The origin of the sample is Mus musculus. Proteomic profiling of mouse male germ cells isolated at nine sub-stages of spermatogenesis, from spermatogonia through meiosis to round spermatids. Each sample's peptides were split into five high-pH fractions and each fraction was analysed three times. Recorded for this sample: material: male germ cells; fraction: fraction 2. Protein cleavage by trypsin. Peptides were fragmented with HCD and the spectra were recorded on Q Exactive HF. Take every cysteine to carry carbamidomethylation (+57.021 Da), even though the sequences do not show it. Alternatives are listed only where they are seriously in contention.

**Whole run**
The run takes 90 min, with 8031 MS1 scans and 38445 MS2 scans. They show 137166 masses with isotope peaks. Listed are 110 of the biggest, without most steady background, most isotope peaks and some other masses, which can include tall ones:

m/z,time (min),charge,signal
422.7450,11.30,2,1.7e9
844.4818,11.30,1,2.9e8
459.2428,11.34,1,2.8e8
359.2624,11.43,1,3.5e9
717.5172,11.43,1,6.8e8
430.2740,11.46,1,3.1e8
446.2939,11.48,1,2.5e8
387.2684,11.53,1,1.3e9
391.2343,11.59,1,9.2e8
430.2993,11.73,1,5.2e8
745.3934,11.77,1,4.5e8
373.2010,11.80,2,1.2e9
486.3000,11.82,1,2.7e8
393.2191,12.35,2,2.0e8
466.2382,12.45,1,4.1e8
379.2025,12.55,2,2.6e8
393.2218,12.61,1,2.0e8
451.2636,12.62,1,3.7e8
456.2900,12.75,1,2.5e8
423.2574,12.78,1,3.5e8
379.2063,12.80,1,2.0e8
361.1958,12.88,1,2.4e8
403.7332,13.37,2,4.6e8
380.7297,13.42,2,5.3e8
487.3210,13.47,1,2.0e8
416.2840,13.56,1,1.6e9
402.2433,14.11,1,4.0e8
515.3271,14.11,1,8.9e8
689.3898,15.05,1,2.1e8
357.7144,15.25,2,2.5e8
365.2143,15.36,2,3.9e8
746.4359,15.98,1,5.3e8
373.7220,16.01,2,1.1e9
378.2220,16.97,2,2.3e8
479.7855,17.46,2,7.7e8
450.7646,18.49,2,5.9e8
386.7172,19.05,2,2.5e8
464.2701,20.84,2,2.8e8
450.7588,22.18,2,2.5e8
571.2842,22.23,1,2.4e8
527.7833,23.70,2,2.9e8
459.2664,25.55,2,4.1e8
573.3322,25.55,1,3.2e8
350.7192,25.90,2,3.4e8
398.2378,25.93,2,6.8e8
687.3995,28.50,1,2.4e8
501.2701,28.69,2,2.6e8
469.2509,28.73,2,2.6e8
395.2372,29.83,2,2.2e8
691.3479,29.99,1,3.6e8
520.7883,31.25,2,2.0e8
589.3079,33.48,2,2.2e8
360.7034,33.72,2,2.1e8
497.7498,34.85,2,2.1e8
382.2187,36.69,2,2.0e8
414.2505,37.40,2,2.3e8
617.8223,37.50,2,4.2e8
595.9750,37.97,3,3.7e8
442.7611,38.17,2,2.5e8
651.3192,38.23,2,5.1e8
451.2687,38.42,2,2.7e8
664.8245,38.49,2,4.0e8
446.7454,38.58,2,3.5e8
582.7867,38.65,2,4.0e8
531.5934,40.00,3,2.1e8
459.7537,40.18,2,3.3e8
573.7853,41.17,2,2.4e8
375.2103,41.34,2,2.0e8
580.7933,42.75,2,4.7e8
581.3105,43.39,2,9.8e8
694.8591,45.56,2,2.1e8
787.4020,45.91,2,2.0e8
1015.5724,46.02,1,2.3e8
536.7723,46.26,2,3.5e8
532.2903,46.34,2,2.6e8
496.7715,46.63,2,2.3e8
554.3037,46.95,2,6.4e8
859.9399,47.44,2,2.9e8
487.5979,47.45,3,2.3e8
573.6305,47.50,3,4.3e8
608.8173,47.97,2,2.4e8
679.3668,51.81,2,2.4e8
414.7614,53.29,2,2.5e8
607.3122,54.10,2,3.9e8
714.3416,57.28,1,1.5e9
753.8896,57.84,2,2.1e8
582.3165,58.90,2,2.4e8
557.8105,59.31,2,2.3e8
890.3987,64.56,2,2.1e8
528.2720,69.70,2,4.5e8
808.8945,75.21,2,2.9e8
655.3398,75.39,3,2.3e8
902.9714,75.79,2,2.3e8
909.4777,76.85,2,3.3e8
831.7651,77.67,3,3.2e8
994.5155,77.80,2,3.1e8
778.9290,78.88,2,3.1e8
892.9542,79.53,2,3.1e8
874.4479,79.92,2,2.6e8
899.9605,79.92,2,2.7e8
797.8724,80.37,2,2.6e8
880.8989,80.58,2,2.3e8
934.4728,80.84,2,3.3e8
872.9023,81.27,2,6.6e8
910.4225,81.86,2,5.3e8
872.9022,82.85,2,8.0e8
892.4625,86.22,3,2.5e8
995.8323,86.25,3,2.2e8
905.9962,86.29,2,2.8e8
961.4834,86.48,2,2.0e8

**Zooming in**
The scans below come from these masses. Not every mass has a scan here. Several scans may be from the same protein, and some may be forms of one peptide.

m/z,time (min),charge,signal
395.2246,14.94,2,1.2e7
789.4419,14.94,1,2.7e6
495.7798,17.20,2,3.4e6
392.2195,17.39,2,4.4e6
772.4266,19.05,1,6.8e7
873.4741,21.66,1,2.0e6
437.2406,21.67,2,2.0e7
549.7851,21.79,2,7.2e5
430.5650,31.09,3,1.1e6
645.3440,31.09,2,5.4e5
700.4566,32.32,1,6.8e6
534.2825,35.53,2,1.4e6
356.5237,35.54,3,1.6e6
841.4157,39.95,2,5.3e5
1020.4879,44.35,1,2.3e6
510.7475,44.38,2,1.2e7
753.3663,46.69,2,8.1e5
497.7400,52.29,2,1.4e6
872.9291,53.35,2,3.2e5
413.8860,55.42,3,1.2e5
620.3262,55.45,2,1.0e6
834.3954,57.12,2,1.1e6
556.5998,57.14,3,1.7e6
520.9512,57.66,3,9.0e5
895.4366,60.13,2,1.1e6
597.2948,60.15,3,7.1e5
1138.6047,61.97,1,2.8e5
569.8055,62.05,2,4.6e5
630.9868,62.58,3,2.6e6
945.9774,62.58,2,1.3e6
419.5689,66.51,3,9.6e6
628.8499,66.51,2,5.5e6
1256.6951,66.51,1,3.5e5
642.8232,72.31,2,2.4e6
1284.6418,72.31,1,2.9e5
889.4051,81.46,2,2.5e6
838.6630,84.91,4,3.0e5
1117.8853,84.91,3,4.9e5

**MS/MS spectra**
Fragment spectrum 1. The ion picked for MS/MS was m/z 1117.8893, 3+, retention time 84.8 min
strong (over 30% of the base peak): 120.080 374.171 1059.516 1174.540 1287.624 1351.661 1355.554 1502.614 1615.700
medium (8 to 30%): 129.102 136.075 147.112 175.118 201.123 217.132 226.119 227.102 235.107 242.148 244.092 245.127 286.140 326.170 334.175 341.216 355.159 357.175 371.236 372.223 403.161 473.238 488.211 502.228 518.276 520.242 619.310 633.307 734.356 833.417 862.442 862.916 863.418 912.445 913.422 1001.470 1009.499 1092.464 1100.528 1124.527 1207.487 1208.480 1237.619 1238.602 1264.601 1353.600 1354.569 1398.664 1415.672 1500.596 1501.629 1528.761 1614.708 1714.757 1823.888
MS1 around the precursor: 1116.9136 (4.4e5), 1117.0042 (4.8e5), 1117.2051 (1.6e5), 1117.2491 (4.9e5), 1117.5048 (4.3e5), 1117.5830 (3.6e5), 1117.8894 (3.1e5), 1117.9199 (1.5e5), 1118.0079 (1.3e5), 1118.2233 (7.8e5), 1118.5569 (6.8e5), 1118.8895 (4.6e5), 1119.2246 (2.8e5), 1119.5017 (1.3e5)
Interpreted peaks: 147.112 is y1+ +K | 518.276 is y4+ +EEI | 633.307 is y5+ +D | 734.356 is y6+ +T | 833.417 is y7+ +V | 1059.516 is y9+ +PE | 1174.540 is y10+ +D | 1287.624 is y11+ +I | 1415.672 is y12+ +Q | 1528.761 is y13+ +L | 371.236 is b3+ +LTR | 862.442 is b8+ | 1009.499 is b9+ +F | 1124.527 is b10+ +N(deam) | 1237.619 is b11+ +L | 619.310 is b11++ | 1351.661 is b12+ +N | 862.916 is b15++ +PFE | 1823.888 is b16+ +V | 912.445 is b16++ | 129.102 is y1-H2O+ | 1398.664 is y12-NH3+ | 201.123 is internal-VT | 217.132 is internal-PF-CO | 227.102 is internal-PE | 242.148 is internal-LQ | 245.127 is internal-PF | 326.170 is internal-IDP | 341.216 is internal-VLQ | 357.175 is internal-QID | 374.171 is internal-PFE | 473.238 is internal-PFEV | 488.211 is internal-NPFE | 120.080 is imm(F) | 136.075 is imm(Y) | 863.418 is b15++ M+1
Likeliest peptide: LTRPGSSYFN(deam)LNPFEVLQIDPEVTDEEIK - probable

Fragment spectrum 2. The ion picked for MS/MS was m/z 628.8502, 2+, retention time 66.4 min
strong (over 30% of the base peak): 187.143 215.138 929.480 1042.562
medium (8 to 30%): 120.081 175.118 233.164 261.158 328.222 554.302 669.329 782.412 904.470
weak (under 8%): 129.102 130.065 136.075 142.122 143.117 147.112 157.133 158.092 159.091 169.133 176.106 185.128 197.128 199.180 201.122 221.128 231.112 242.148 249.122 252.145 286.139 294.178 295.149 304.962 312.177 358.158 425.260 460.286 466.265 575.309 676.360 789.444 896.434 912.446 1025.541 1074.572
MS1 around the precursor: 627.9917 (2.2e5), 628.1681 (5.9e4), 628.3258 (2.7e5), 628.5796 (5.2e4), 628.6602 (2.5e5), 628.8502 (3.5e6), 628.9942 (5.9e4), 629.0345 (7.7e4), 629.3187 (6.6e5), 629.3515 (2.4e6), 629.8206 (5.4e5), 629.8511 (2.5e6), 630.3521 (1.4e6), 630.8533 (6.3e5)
Interpreted peaks: 175.118 is y1+ +R | 312.177 is y2+ +H | 425.260 is y3+ +I | 554.302 is y4+ +E | 669.329 is y5+ +D | 782.412 is y6+ +I | 929.480 is y7+ +F | 1042.562 is y8+ +L | 215.138 is b2+ +TI | 328.222 is b3+ +L | 158.092 is y1-NH3+ | 295.149 is y2-NH3+ | 912.446 is y7-NH3+ | 1025.541 is y8-NH3+ | 197.128 is b2-H2O+ | 187.143 is a2+ | 233.164 is internal-LF-CO | 261.158 is internal-LF | 358.158 is internal-IDE | 120.081 is imm(F)
Likeliest peptide: TILFIDEIHR - confident
Likely co-fragmented peptide: LAGLDITDATLR (2+), giving 185.128 is b2+ | 242.148 is b3+ | 460.286 is y4+ | 575.309 is y5+ | 676.360 is y6+ | 789.444 is y7+ | 904.470 is y8+ | 1074.572 is y10+

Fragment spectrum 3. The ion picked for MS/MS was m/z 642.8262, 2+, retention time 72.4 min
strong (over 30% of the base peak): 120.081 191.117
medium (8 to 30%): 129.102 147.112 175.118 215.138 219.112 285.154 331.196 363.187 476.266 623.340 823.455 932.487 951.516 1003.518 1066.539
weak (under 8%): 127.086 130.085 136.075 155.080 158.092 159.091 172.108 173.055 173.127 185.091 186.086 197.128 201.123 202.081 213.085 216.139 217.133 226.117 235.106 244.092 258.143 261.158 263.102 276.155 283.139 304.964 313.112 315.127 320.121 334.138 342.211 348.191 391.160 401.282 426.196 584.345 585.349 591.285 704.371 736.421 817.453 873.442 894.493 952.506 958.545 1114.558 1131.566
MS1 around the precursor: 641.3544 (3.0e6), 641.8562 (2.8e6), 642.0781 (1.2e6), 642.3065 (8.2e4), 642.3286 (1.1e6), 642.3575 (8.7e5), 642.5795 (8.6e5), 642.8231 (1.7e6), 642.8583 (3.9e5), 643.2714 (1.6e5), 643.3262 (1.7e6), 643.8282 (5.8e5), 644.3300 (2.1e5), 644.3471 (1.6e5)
Interpreted peaks: 147.112 is y1+ +K | 276.155 is y2+ +E | 363.187 is y3+ +S | 476.266 is y4+ +L | 623.340 is y5+ +F | 736.421 is y6+ +L | 823.455 is y7+ +S | 894.493 is y8+ +A | 951.516 is y9+ +G | 1066.539 is y10+ +D | 219.112 is b2+ +AF | 334.138 is b3+ +D | 391.160 is b4+ +G | 129.102 is y1-H2O+ | 130.085 is y1-NH3+ | 258.143 is y2-H2O+ | 191.117 is a2+ | 173.055 is internal-DG | 173.127 is internal-SL-CO | 201.123 is internal-SL | 235.106 is internal-FD-CO | 244.092 is internal-DGA | 261.158 is internal-LF | 263.102 is internal-FD | 320.121 is internal-FDG | 348.191 is internal-SLF | 120.081 is imm(F)
Likeliest peptide: AFDGASLFLSEK - confident

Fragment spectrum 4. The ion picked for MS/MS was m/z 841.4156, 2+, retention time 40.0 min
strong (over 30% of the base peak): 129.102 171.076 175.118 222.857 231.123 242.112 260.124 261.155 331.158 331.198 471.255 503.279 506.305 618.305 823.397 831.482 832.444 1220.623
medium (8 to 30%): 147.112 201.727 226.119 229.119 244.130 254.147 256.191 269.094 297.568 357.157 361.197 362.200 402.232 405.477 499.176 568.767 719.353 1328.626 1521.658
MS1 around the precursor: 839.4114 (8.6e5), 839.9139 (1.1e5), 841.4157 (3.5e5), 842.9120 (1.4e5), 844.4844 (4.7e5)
Interpreted peaks: 147.112 is y1+ +K | 331.198 is y3+ +PS | 402.232 is y4+ +A | 503.279 is y5+ +T | 618.305 is y6+ +N(deam) | 719.353 is y7+ +T | 832.444 is y8+ +L | 1220.623 is y12+ | 260.124 is b3+ +STA | 331.158 is b4+ +A | 129.102 is y1-H2O+ | 171.076 is b2-H2O+ | 242.112 is b3-H2O+ | 226.119 is internal-TAA-H2O | 244.130 is internal-TAA
Likeliest peptide: STAAMTSTVLTN(deam)TAPSK - confident

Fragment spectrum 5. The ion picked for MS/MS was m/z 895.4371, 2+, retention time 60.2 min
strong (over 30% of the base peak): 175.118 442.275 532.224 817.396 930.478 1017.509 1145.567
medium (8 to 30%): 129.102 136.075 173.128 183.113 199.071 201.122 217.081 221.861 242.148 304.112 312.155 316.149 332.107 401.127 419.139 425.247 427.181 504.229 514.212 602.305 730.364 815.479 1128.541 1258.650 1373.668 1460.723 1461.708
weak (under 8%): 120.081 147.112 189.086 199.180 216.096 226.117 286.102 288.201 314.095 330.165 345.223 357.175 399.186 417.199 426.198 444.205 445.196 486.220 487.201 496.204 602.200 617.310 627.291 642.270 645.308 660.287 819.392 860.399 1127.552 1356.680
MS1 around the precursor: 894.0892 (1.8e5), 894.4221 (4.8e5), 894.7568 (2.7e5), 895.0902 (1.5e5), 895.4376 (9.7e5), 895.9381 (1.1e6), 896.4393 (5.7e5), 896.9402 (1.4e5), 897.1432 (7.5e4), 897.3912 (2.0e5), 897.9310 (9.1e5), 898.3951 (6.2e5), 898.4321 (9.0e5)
Interpreted peaks: 175.118 is y1+ +R | 288.201 is y2+ +I | 345.223 is y3+ +G | 442.275 is y4+ +P | 602.305 is y5+ +C | 730.364 is y6+ +Q | 817.396 is y7+ +S | 930.478 is y8+ +L | 1017.509 is y9+ +S | 1145.567 is y10+ +Q | 1258.650 is y11+ +L | 1373.668 is y12+ +D | 1460.723 is y13+ +S | 201.122 is b2+ +IS | 330.165 is b3+ +E | 417.199 is b4+ +S | 532.224 is b5+ +D | 645.308 is b6+ +L | 860.399 is b8+ +QS | 425.247 is y4-NH3+ | 1127.552 is y10-H2O+ | 1128.541 is y10-NH3+ | 183.113 is b2-H2O+ | 312.155 is b3-H2O+ | 399.186 is b4-H2O+ | 514.212 is b5-H2O+ | 627.291 is b6-H2O+ | 173.128 is a2+ | 504.229 is a5+ | 617.310 is a6+ | 189.086 is internal-SE-CO | 199.071 is internal-SE-H2O | 216.096 is internal-QS | 217.081 is internal-SE | 242.148 is internal-LQ | 286.102 is internal-SES-H2O | 304.112 is internal-SES | 314.095 is internal-ESD-H2O | 316.149 is internal-SDL | 332.107 is internal-ESD | 357.175 is internal-DLQ | 419.139 is internal-SESD | 444.205 is internal-SDLQ
Likeliest peptide: ISESDLQSLSQCPGIR - confident

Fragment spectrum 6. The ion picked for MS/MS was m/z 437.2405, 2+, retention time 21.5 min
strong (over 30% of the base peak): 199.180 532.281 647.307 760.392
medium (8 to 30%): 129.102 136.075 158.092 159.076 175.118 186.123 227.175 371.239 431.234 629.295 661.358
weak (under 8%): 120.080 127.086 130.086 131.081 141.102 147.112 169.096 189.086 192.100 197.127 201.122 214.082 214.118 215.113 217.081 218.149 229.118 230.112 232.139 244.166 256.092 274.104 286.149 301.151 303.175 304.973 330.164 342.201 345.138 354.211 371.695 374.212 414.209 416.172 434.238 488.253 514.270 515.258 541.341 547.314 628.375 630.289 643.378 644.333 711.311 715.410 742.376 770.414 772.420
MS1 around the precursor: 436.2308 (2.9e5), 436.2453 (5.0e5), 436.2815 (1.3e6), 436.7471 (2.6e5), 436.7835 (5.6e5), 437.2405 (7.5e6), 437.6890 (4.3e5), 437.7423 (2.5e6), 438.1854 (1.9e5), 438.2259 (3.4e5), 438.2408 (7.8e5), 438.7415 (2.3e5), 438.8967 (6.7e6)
Interpreted peaks: 175.118 is y1+ +R | 371.239 is y3+ +PV | 541.341 is y5+ +GI | 628.375 is y6+ +S | 715.410 is y7+ +S | 772.420 is y8+ +G | 159.076 is b2+ +TG | 158.092 is y1-NH3+ | 354.211 is y3-NH3+ | 131.081 is a2+
Likeliest peptide: TGSSGIPVR - probable

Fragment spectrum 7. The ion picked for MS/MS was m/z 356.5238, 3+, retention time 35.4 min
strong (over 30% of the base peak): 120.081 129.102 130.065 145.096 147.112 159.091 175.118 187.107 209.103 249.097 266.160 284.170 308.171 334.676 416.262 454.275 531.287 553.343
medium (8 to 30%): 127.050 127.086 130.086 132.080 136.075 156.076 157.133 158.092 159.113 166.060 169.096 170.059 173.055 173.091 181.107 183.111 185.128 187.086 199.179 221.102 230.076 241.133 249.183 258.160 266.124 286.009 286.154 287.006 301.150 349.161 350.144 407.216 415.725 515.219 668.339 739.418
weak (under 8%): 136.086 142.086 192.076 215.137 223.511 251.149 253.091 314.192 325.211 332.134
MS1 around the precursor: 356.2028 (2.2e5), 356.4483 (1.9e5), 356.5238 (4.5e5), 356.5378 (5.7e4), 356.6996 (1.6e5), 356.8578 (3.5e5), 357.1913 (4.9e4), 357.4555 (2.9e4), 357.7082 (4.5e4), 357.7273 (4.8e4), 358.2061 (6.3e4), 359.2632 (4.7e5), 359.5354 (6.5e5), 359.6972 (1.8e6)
Interpreted peaks: 147.112 is y1+ +K | 284.170 is y2+ +H | 454.275 is y4+ +VA | 553.343 is y5+ +V | 739.418 is y6+ +W | 230.076 is b3+ +GGD | 515.219 is b5+ +VW | 129.102 is y1-H2O+ | 130.086 is y1-NH3+ | 266.160 is y2-H2O+ | 308.171 is internal-VAH | 159.091 is imm(W)
Likeliest peptide: GGDVWVVAHK - confident

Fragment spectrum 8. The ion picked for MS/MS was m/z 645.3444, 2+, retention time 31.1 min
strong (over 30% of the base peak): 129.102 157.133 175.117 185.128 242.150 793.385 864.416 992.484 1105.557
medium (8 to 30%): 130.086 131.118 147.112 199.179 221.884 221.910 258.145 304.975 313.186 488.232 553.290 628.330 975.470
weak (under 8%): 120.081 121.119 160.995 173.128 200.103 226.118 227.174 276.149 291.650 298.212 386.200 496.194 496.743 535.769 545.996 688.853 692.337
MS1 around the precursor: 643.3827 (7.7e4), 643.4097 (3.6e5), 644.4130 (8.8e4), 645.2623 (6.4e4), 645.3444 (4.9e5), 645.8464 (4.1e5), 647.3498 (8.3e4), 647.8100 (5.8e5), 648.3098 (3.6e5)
Interpreted peaks: 147.112 is y1+ +K | 692.337 is y5+ | 793.385 is y6+ +T | 864.416 is y7+ +A | 992.484 is y8+ +Q | 496.743 is y8++ | 1105.557 is y9+ +L | 553.290 is y9++ | 185.128 is b2+ +AI | 298.212 is b3+ +L | 129.102 is y1-H2O+ | 130.086 is y1-NH3+ | 258.145 is y2-H2O+ | 488.232 is y8-NH3++ | 157.133 is a2+ | 199.179 is internal-IL-CO | 200.103 is internal-QA | 227.174 is internal-IL | 242.150 is internal-LQ | 313.186 is internal-LQA
Likeliest peptide: AILQATMREEK - confident

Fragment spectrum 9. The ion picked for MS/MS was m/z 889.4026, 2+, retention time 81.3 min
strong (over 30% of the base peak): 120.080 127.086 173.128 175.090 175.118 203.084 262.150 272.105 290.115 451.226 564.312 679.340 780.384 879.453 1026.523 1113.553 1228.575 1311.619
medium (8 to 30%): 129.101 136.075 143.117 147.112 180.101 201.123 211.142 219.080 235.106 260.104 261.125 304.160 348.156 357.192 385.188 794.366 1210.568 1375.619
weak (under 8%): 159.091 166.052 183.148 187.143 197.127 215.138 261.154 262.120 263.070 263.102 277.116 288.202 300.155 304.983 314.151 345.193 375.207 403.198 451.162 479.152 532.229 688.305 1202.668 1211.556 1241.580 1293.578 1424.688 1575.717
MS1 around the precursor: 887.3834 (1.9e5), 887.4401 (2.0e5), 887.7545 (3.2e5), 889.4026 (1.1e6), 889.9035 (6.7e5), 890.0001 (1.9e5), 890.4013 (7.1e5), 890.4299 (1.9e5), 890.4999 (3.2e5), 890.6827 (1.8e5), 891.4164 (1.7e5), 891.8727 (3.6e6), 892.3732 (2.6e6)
Interpreted peaks: 175.118 is y1+ +R | 304.160 is y2+ +E | 451.226 is y3+ +F | 564.312 is y4+ +I | 679.340 is y5+ +D | 780.384 is y6+ +T | 879.453 is y7+ +V | 1026.523 is y8+ +F | 1113.553 is y9+ +S | 1228.575 is y10+ +N(deam) | 1375.619 is y11+ +M(ox) | 688.305 is y11++ | 1575.717 is y13+ +SI | 203.084 is b2+ +AM | 290.115 is b3+ +S | 403.198 is b4+ +I | 1210.568 is y10-H2O+ | 1211.556 is y10-NH3+ | 1311.619 is y11-CH4SO+ | 272.105 is b3-H2O+ | 385.188 is b4-H2O+ | 532.229 is b5-H2O+ | 175.090 is a2+ | 262.120 is a3+ | 375.207 is a4+ | 173.128 is internal-SI-CO | 201.123 is internal-SI | 219.080 is internal-MS | 235.106 is internal-SF | 261.125 is internal-IM(ox) | 263.070 is internal-M(ox)N(deam) | 277.116 is internal-FE | 348.156 is internal-SIM(ox) | 120.080 is imm(F)
Likeliest peptide: AMSIM(ox)N(deam)SFVTDIFER - confident

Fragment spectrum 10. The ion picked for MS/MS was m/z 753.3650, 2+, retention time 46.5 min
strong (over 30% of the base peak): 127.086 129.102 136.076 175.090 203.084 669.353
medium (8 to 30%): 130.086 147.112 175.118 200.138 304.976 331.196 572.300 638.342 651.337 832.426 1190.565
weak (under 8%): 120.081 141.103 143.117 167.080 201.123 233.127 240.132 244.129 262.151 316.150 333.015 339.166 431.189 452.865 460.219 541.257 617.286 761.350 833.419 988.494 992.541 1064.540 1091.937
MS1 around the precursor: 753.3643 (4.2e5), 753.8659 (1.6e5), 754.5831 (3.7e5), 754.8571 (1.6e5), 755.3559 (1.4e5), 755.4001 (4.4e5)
Interpreted peaks: 147.112 is y1+ +K | 331.196 is y3+ +PS | 572.300 is y6+ +PGS | 669.353 is y7+ +P | 988.494 is y10+ +GVY | 1190.565 is y12+ +DS | 203.084 is b2+ +AM | 431.189 is b4+ +LD | 129.102 is y1-H2O+ | 130.086 is y1-NH3+ | 651.337 is y7-H2O+ | 175.090 is a2+ | 244.129 is internal-SGV | 316.150 is internal-LDS | 339.166 is internal-PPGS | 136.076 is imm(Y)
Likeliest peptide: AMLDSGVYPPGSPSK - confident

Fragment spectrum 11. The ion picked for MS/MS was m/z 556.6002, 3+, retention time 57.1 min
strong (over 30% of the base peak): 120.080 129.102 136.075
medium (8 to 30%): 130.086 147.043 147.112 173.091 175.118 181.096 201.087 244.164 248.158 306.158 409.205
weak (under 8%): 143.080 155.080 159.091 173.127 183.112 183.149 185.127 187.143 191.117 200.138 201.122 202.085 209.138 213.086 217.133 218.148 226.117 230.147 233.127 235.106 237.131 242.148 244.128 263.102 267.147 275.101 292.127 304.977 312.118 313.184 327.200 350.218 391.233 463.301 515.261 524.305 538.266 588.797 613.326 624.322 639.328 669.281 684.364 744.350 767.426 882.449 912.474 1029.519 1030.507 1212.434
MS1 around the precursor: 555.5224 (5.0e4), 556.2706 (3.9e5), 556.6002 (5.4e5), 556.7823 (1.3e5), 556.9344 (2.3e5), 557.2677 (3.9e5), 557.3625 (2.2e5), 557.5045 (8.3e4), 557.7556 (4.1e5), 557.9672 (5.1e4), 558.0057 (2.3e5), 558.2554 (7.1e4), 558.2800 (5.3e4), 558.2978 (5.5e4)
Interpreted peaks: 147.112 is y1+ +K | 248.158 is y2+ +T | 524.305 is y4+ +YI | 639.328 is y5+ +D | 767.426 is y6+ +K | 882.449 is y7+ +D | 1029.519 is y8+ +F | 515.261 is y8++ | 588.797 is y9++ +F | 624.322 is y10++ +A | 292.127 is b2+ +YQ | 129.102 is y1-H2O+ | 130.086 is y1-NH3+ | 230.147 is y2-H2O+ | 744.350 is y12-NH3++ | 275.101 is b2-NH3+ | 173.091 is internal-EA-CO | 201.087 is internal-EA | 235.106 is internal-FD-CO | 244.128 is internal-DK | 263.102 is internal-FD | 538.266 is internal-FFDK | 120.080 is imm(F) | 136.075 is imm(Y)
Likeliest peptide: YQEAFFDKDYITK - confident

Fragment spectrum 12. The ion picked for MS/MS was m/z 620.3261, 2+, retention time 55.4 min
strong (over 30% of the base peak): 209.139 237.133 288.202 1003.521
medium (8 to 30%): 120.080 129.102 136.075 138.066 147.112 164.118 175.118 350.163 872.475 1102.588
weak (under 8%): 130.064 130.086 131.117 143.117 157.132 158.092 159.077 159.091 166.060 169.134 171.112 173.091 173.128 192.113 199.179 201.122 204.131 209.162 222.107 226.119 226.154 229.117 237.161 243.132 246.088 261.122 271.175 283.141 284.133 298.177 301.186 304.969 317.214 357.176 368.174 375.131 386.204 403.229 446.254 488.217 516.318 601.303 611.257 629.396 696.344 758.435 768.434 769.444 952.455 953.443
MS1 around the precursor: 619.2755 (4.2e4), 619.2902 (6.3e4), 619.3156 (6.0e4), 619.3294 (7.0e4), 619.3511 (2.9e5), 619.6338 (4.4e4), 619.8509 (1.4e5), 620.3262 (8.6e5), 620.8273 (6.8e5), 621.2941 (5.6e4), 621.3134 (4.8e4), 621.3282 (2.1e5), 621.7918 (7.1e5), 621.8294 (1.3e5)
Interpreted peaks: 175.118 is y1+ +R | 288.202 is y2+ +L | 403.229 is y3+ +D | 516.318 is y4+ +I | 629.396 is y5+ +L | 758.435 is y6+ +E | 872.475 is y7+ +N | 1003.521 is y8+ +M | 1102.588 is y9+ +V | 237.133 is b2+ +HV | 368.174 is b3+ +M | 611.257 is b5+ +NE | 952.455 is b8+ +LID | 158.092 is y1-NH3+ | 271.175 is y2-NH3+ | 386.204 is y3-NH3+ | 350.163 is b3-H2O+ | 209.139 is a2+ | 201.122 is internal-ID-CO | 229.117 is internal-ID | 243.132 is internal-EL | 246.088 is internal-MN | 357.176 is internal-NEL | 375.131 is internal-MNE | 488.217 is internal-MNEL
Likeliest peptide: HVMNELIDLR - confident

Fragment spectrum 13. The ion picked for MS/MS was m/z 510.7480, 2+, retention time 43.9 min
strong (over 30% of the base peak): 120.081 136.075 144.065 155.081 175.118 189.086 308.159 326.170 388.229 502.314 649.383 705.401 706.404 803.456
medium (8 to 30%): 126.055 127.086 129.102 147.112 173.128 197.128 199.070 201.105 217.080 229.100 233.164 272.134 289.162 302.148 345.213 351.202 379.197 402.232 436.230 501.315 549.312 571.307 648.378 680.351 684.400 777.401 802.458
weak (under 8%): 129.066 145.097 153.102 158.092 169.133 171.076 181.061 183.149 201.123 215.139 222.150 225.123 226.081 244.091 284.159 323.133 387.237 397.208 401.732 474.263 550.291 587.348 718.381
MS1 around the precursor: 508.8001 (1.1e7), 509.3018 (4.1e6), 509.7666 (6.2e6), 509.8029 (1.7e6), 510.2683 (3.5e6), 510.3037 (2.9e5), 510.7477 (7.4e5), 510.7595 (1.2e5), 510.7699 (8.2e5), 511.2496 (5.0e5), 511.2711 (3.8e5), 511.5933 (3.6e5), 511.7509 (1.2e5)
Interpreted peaks: 175.118 is y1+ +R | 289.162 is y2+ +N | 436.230 is y3+ +F | 549.312 is y4+ +I | 680.351 is y5+ +M | 777.401 is y6+ +P | 244.091 is b2+ +EN | 158.092 is y1-NH3+ | 272.134 is y2-NH3+ | 226.081 is b2-H2O+ | 323.133 is b3-H2O+ | 120.081 is imm(F)
Likeliest peptide: ENPMIFNR - confident
Likely co-fragmented peptide: DTPGFIVNR (2+), giving 217.080 is b2+ | 388.229 is y3+ | 501.315 is y4+ | 648.378 is y5+ | 705.401 is y6+ | 802.458 is y7+

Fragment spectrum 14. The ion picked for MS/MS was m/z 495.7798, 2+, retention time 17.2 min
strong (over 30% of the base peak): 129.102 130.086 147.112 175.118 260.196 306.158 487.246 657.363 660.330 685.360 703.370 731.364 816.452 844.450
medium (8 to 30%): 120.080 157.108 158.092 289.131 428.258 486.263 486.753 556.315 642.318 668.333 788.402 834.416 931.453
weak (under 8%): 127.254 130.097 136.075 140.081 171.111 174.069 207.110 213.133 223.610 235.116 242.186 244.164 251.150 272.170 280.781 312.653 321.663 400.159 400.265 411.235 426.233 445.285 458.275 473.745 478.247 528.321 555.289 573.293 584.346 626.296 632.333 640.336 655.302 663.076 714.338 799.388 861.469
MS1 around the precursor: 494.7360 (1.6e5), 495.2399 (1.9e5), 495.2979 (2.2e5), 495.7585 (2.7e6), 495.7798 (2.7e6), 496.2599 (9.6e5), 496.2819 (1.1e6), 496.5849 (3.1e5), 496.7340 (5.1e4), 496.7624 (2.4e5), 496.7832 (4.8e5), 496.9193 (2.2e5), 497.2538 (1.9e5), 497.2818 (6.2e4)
Interpreted peaks: 147.112 is y1+ +K | 260.196 is y2+ +L | 486.263 is b4+ | 573.293 is b5+ +S | 660.330 is b6+ +S | 731.364 is b7+ +A | 844.450 is b8+ +L | 129.102 is y1-H2O+ | 130.086 is y1-NH3+ | 242.186 is y2-H2O+ | 816.452 is y8-H2O+ | 555.289 is b5-H2O+ | 642.318 is b6-H2O+ | 321.663 is b6-H2O++ | 714.338 is b7-NH3+ | 632.333 is a6+ | 703.370 is a7+
Likeliest peptide: RLSESSALK - confident

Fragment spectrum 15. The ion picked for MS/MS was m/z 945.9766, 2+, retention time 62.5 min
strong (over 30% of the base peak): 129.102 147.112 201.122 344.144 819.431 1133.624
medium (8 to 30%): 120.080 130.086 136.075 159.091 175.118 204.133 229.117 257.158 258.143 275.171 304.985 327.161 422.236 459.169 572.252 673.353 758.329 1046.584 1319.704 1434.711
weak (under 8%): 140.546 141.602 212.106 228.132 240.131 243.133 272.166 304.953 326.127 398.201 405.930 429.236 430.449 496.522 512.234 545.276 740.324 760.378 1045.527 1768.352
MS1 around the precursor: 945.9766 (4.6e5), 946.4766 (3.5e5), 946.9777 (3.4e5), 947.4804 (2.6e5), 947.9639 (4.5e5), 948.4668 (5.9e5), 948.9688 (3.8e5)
Interpreted peaks: 147.112 is y1+ +K | 275.171 is y2+ +Q | 422.236 is y3+ +F | 819.431 is y7+ | 1046.584 is y9+ +VK | 1133.624 is y10+ +S | 1319.704 is y11+ +W | 1434.711 is y12+ +D | 229.117 is b2+ +ID | 344.144 is b3+ +D | 572.252 is b5+ +ID | 758.329 is b6+ +W | 129.102 is y1-H2O+ | 130.086 is y1-NH3+ | 257.158 is y2-H2O+ | 258.143 is y2-NH3+ | 740.324 is b6-H2O+ | 201.122 is a2+ | 327.161 is internal-PTQ | 398.201 is internal-PTQA | 459.169 is internal-DDID | 120.080 is imm(F) | 159.091 is imm(W)
Likeliest peptide: IDDIDWSVKPTQAFQK - confident

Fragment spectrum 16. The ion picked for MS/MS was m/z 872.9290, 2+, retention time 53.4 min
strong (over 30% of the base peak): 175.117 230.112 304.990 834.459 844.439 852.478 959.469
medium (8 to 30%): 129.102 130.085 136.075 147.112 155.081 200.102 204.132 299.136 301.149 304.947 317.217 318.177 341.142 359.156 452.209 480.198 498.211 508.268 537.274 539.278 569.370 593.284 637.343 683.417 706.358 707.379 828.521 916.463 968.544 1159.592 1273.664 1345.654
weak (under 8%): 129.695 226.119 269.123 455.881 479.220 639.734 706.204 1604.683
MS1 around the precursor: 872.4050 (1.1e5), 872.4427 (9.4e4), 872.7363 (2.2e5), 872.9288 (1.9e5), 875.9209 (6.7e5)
Interpreted peaks: 175.117 is y1+ +R | 537.274 is y5+ | 707.379 is y7+ +AV | 844.439 is y8+ +H | 959.469 is y9+ +N(deam) | 1159.592 is y11+ +SL | 1345.654 is y13+ +AD | 200.102 is b2+ +QA | 269.123 is b3-H2O+
Likeliest peptide: QASLADSLN(deam)HAVGFASR - confident

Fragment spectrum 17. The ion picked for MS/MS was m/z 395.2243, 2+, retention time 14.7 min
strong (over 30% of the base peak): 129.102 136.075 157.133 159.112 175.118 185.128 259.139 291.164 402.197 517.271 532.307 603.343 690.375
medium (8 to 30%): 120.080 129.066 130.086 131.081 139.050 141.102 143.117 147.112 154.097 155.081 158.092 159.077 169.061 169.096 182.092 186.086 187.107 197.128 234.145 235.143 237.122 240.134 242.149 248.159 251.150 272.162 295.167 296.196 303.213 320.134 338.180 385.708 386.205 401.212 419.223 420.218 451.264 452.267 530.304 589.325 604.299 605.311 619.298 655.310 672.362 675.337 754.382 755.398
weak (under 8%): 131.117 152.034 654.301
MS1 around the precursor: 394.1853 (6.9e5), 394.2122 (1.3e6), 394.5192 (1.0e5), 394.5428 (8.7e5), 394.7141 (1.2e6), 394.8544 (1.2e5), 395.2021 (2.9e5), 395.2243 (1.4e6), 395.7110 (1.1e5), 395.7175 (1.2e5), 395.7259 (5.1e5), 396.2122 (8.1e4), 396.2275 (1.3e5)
Interpreted peaks: 147.112 is y1+ +K | 234.145 is y2+ +S | 291.164 is y3+ +G | 419.223 is y4+ +Q | 532.307 is y5+ +L | 603.343 is y6+ +A | 690.375 is y7+ +S | 187.107 is b2+ +VS | 129.102 is y1-H2O+ | 130.086 is y1-NH3+ | 401.212 is y4-H2O+ | 402.197 is y4-NH3+ | 672.362 is y7-H2O+ | 169.096 is b2-H2O+ | 240.134 is b3-H2O+ | 159.112 is a2+ | 386.205 is internal-LQGS
Likeliest peptide: VSALQGSK - confident

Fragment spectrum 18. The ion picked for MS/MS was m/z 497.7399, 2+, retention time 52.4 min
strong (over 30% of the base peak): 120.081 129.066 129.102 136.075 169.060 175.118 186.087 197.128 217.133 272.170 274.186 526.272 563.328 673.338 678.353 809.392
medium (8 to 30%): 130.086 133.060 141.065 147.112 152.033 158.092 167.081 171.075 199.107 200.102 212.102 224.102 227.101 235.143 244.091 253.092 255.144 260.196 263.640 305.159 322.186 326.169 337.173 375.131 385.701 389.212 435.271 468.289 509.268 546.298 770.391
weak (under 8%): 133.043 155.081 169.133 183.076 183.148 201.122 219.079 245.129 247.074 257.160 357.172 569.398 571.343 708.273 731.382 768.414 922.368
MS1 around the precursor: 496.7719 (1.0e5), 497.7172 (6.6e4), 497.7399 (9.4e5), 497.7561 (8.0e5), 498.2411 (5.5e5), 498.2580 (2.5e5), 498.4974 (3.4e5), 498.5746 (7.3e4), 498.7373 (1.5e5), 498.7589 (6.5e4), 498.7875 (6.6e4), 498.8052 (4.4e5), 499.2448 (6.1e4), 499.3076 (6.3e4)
Interpreted peaks: 175.118 is y1+ +R | 322.186 is y2+ +F | 435.271 is y3+ +L | 563.328 is y4+ +Q | 678.353 is y5+ +D | 809.392 is y6+ +M | 186.087 is b2+ +GQ | 305.159 is y2-NH3+ | 546.298 is y4-NH3+ | 169.060 is b2-NH3+ | 158.092 is a2+ | 375.131 is internal-QMD | 120.081 is imm(F)
Likeliest peptide: GQMDQLFR - confident

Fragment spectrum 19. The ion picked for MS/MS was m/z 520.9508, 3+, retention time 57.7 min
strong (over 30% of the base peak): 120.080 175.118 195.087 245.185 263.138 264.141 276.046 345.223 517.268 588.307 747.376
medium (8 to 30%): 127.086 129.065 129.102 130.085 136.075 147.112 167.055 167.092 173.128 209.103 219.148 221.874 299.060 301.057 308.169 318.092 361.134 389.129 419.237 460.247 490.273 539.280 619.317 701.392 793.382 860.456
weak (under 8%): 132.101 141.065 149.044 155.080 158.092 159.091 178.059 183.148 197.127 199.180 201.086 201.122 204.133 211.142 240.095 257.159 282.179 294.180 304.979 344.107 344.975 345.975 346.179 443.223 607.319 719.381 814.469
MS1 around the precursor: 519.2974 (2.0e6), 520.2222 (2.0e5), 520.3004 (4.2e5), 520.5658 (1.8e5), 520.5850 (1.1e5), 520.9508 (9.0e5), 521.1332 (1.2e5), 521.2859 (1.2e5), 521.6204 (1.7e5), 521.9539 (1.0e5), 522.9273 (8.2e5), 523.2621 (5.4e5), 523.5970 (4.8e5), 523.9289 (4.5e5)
Interpreted peaks: 175.118 is y1+ +R | 345.223 is y3+ +AV | 460.247 is y4+ +N(deam) | 517.268 is y5+ +G | 588.307 is y6+ +A | 701.392 is y7+ +L | 814.469 is y8+ +I | 209.103 is b2+ +HA | 419.237 is b4+ +PL | 490.273 is b5+ +A | 619.317 is b6+ +E | 747.376 is b7+ +Q | 860.456 is b8+ +I | 158.092 is y1-NH3+ | 257.159 is y2-NH3+ | 443.223 is y4-NH3+ | 719.381 is a7+ | 282.179 is internal-APL | 539.280 is internal-PLAEQ
Likeliest peptide: HAPLAEQILAGN(deam)AVR - confident

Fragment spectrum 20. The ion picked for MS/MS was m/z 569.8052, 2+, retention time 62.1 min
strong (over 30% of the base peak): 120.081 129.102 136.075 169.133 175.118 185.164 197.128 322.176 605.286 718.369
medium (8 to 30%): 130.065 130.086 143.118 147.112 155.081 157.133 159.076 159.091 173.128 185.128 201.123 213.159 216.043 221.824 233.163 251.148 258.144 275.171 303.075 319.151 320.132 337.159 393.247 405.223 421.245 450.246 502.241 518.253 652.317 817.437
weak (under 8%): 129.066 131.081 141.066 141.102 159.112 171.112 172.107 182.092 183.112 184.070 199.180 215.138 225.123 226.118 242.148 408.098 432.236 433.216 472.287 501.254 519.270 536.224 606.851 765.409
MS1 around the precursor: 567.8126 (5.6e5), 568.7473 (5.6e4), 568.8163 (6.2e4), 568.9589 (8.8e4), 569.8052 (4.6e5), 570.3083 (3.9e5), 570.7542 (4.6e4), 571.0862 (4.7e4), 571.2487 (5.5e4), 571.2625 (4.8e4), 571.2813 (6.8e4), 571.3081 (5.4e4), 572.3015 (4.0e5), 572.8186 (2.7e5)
Interpreted peaks: 147.112 is y1+ +K | 275.171 is y2+ +Q | 518.253 is y4+ +DQ | 605.286 is y5+ +S | 718.369 is y6+ +L | 817.437 is y7+ +V | 225.123 is b2+ +(pyro)-QL | 322.176 is b3+ +P | 421.245 is b4+ +V | 129.102 is y1-H2O+ | 130.086 is y1-NH3+ | 258.144 is y2-NH3+ | 197.128 is a2+ | 393.247 is a4+
Likeliest peptide: (pyro)-QLPVLSDQQK - confident

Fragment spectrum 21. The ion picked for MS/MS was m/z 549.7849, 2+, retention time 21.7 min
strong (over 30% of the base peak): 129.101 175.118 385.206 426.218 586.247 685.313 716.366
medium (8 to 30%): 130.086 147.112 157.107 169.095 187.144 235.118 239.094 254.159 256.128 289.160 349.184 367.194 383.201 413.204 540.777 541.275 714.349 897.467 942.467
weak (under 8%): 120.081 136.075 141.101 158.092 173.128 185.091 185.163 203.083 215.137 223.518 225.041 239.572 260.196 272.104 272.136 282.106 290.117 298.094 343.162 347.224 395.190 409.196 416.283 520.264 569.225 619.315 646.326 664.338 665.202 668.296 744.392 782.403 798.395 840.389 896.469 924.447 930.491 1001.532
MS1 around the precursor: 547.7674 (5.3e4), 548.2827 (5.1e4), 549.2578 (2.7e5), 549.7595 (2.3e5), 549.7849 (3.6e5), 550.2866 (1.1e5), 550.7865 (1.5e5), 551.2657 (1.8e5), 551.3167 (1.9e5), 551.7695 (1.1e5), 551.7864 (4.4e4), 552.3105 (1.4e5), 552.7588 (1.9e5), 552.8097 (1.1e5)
Interpreted peaks: 175.118 is y1+ +R | 619.315 is y5+ | 716.366 is y6+ +P | 942.467 is y8+ +PE | 254.159 is b2+ +RP | 383.201 is b3+ +E | 289.160 is b5++ +PP | 664.338 is b6+ +S | 924.447 is b8+ +PY | 157.107 is y1-H2O+ | 158.092 is y1-NH3+ | 646.326 is b6-H2O+ | 540.777 is precursor-H2O++ | 541.275 is precursor-NH3++ | 136.075 is imm(Y)
Likeliest peptide: RPEPPSPYR - confident

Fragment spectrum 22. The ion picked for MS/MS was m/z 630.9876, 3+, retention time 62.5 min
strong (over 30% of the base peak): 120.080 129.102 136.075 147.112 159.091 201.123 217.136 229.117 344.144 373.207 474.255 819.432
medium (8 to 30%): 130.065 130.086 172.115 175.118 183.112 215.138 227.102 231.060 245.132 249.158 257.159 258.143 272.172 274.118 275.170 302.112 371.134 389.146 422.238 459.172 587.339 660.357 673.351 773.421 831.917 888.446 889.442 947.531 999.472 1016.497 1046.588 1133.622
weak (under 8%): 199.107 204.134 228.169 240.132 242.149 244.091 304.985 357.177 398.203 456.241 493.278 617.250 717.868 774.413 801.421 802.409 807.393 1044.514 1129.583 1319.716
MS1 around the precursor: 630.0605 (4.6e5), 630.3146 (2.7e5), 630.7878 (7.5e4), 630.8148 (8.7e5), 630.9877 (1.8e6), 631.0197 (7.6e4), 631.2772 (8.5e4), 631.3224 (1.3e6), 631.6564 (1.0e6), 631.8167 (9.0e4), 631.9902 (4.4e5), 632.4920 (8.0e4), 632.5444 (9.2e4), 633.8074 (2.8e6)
The same neutral mass as scan 15, in a different charge state and at about the same time. Shared peaks include scan 15's b3+, y1+, y2+, y3+, y7+, y9+, y10+ and y11+.
Interpreted peaks: 147.112 is y1+ +K | 275.170 is y2+ +Q | 422.238 is y3+ +F | 493.278 is y4+ +A | 819.432 is y7+ +PTQ | 947.531 is y8+ +K | 1046.588 is y9+ +V | 1133.622 is y10+ +S | 1319.716 is y11+ +W | 660.357 is y11++ | 717.868 is y12++ +D | 774.413 is y13++ +I | 831.917 is y14++ +D | 889.442 is y15++ +D | 229.117 is b2+ +ID | 344.144 is b3+ +D | 129.102 is y1-H2O+ | 130.086 is y1-NH3+ | 257.159 is y2-H2O+ | 258.143 is y2-NH3+ | 801.421 is y7-H2O+ | 802.409 is y7-NH3+ | 201.123 is a2+ | 199.107 is internal-PT | 228.169 is internal-VK | 231.060 is internal-DD | 274.118 is internal-WS | 302.112 is internal-DW | 371.134 is internal-DWS-H2O | 389.146 is internal-DWS | 398.203 is internal-PTQA | 459.172 is internal-DDID | 120.080 is imm(F) | 159.091 is imm(W)
Likeliest peptide: IDDIDWSVKPTQAFQK - confident
Likely co-fragmented peptide: MLQDWITPEK (2+), giving 245.132 is b2+ | 373.207 is y3+ | 474.255 is y4+ | 587.339 is y5+ | 773.421 is y6+ | 888.446 is y7+ | 1016.497 is y8+ | 1129.583 is y9+

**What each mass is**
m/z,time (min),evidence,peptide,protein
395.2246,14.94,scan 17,VSALQGSK,Gtpbp10
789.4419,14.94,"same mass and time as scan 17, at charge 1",VSALQGSK,Gtpbp10
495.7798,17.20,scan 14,RLSESSALK,Wrnip1
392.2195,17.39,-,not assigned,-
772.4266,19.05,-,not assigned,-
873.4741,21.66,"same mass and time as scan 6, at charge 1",TGSSGIPVR,Piwil4
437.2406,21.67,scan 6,TGSSGIPVR,Piwil4
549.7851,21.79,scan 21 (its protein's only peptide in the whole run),RPEPPSPYR,Uncharacterized protein C8orf76 homolog (Q9D2X8) (rests on one peptide)
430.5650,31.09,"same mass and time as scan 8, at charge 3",AILQATMREEK,Aimp1
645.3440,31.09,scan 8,AILQATMREEK,Aimp1
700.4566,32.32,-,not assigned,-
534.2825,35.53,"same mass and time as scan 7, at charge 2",GGDVWVVAHK,Gtpbp10
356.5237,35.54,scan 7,GGDVWVVAHK,Gtpbp10
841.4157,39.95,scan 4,STAAMTSTVLTN(deam)TAPSK,Mavs
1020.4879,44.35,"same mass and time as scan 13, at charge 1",ENPMIFNR,Dock3
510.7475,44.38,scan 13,ENPMIFNR,Dock3
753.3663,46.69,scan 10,AMLDSGVYPPGSPSK,Snapin
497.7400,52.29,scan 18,GQMDQLFR,Pramel13
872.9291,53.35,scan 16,QASLADSLN(deam)HAVGFASR,Xpot
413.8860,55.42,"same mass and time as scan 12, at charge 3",HVMNELIDLR,Dock3
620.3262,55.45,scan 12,HVMNELIDLR,Dock3
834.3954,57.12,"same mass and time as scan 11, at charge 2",YQEAFFDKDYITK,Dock3
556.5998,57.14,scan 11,YQEAFFDKDYITK,Dock3
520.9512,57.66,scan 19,HAPLAEQILAGN(deam)AVR,Bysl
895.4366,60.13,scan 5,ISESDLQSLSQCPGIR,Pramel13
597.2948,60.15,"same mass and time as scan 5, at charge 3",ISESDLQSLSQCPGIR,Pramel13
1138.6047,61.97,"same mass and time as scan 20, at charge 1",(pyro)-QLPVLSDQQK,Xpot
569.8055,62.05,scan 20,(pyro)-QLPVLSDQQK,Xpot
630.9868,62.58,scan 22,IDDIDWSVKPTQAFQK,Piwil4
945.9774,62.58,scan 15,IDDIDWSVKPTQAFQK,Piwil4
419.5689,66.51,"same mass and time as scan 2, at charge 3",TILFIDEIHR,Wrnip1
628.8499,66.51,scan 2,TILFIDEIHR,Wrnip1
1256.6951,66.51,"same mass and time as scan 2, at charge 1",TILFIDEIHR,Wrnip1
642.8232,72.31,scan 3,AFDGASLFLSEK,Piwil4
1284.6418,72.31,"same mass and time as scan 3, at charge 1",AFDGASLFLSEK,Piwil4
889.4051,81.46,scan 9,AMSIM(ox)N(deam)SFVTDIFER,H2bc1
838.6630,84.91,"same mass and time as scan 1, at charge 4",LTRPGSSYFN(deam)LNPFEVLQIDPEVTDEEIK,Dnajc8
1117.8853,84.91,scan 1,LTRPGSSYFN(deam)LNPFEVLQIDPEVTDEEIK,Dnajc8

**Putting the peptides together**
- Scans 2 and 14: 2 peptides of ATPase WRNIP1 (Wrnip1, Q91XU0). These scans cover residues 73-81 and 318-327 of its 660 residues.
- Scans 3, 6, 15 and 22: 3 peptides of Piwi-like protein 4 (Piwil4, Q8CGT6). These scans cover residues 94-102, 151-162 and 308-323 of its 848 residues.
- Scans 5 and 18: 2 peptides of PRAME like 13 (Pramel13, Q9D2F1). These scans cover residues 286-293 and 309-324 of its 463 residues.
- Scans 7 and 17: 2 peptides of GTP-binding protein 10 (Gtpbp10, Q8K013). These scans cover residues 42-51 and 77-84 of its 366 residues.
- Scans 11, 12 and 13: 3 peptides of Dedicator of cytokinesis protein 3 (Dock3, Q8CIQ7). These scans cover residues 117-126, 394-401 and 1556-1568 of its 2027 residues.
- Scans 16 and 20: 2 peptides of Exportin-T (Xpot, Q9CRT8). These scans cover residues 361-370 and 645-661 of its 963 residues.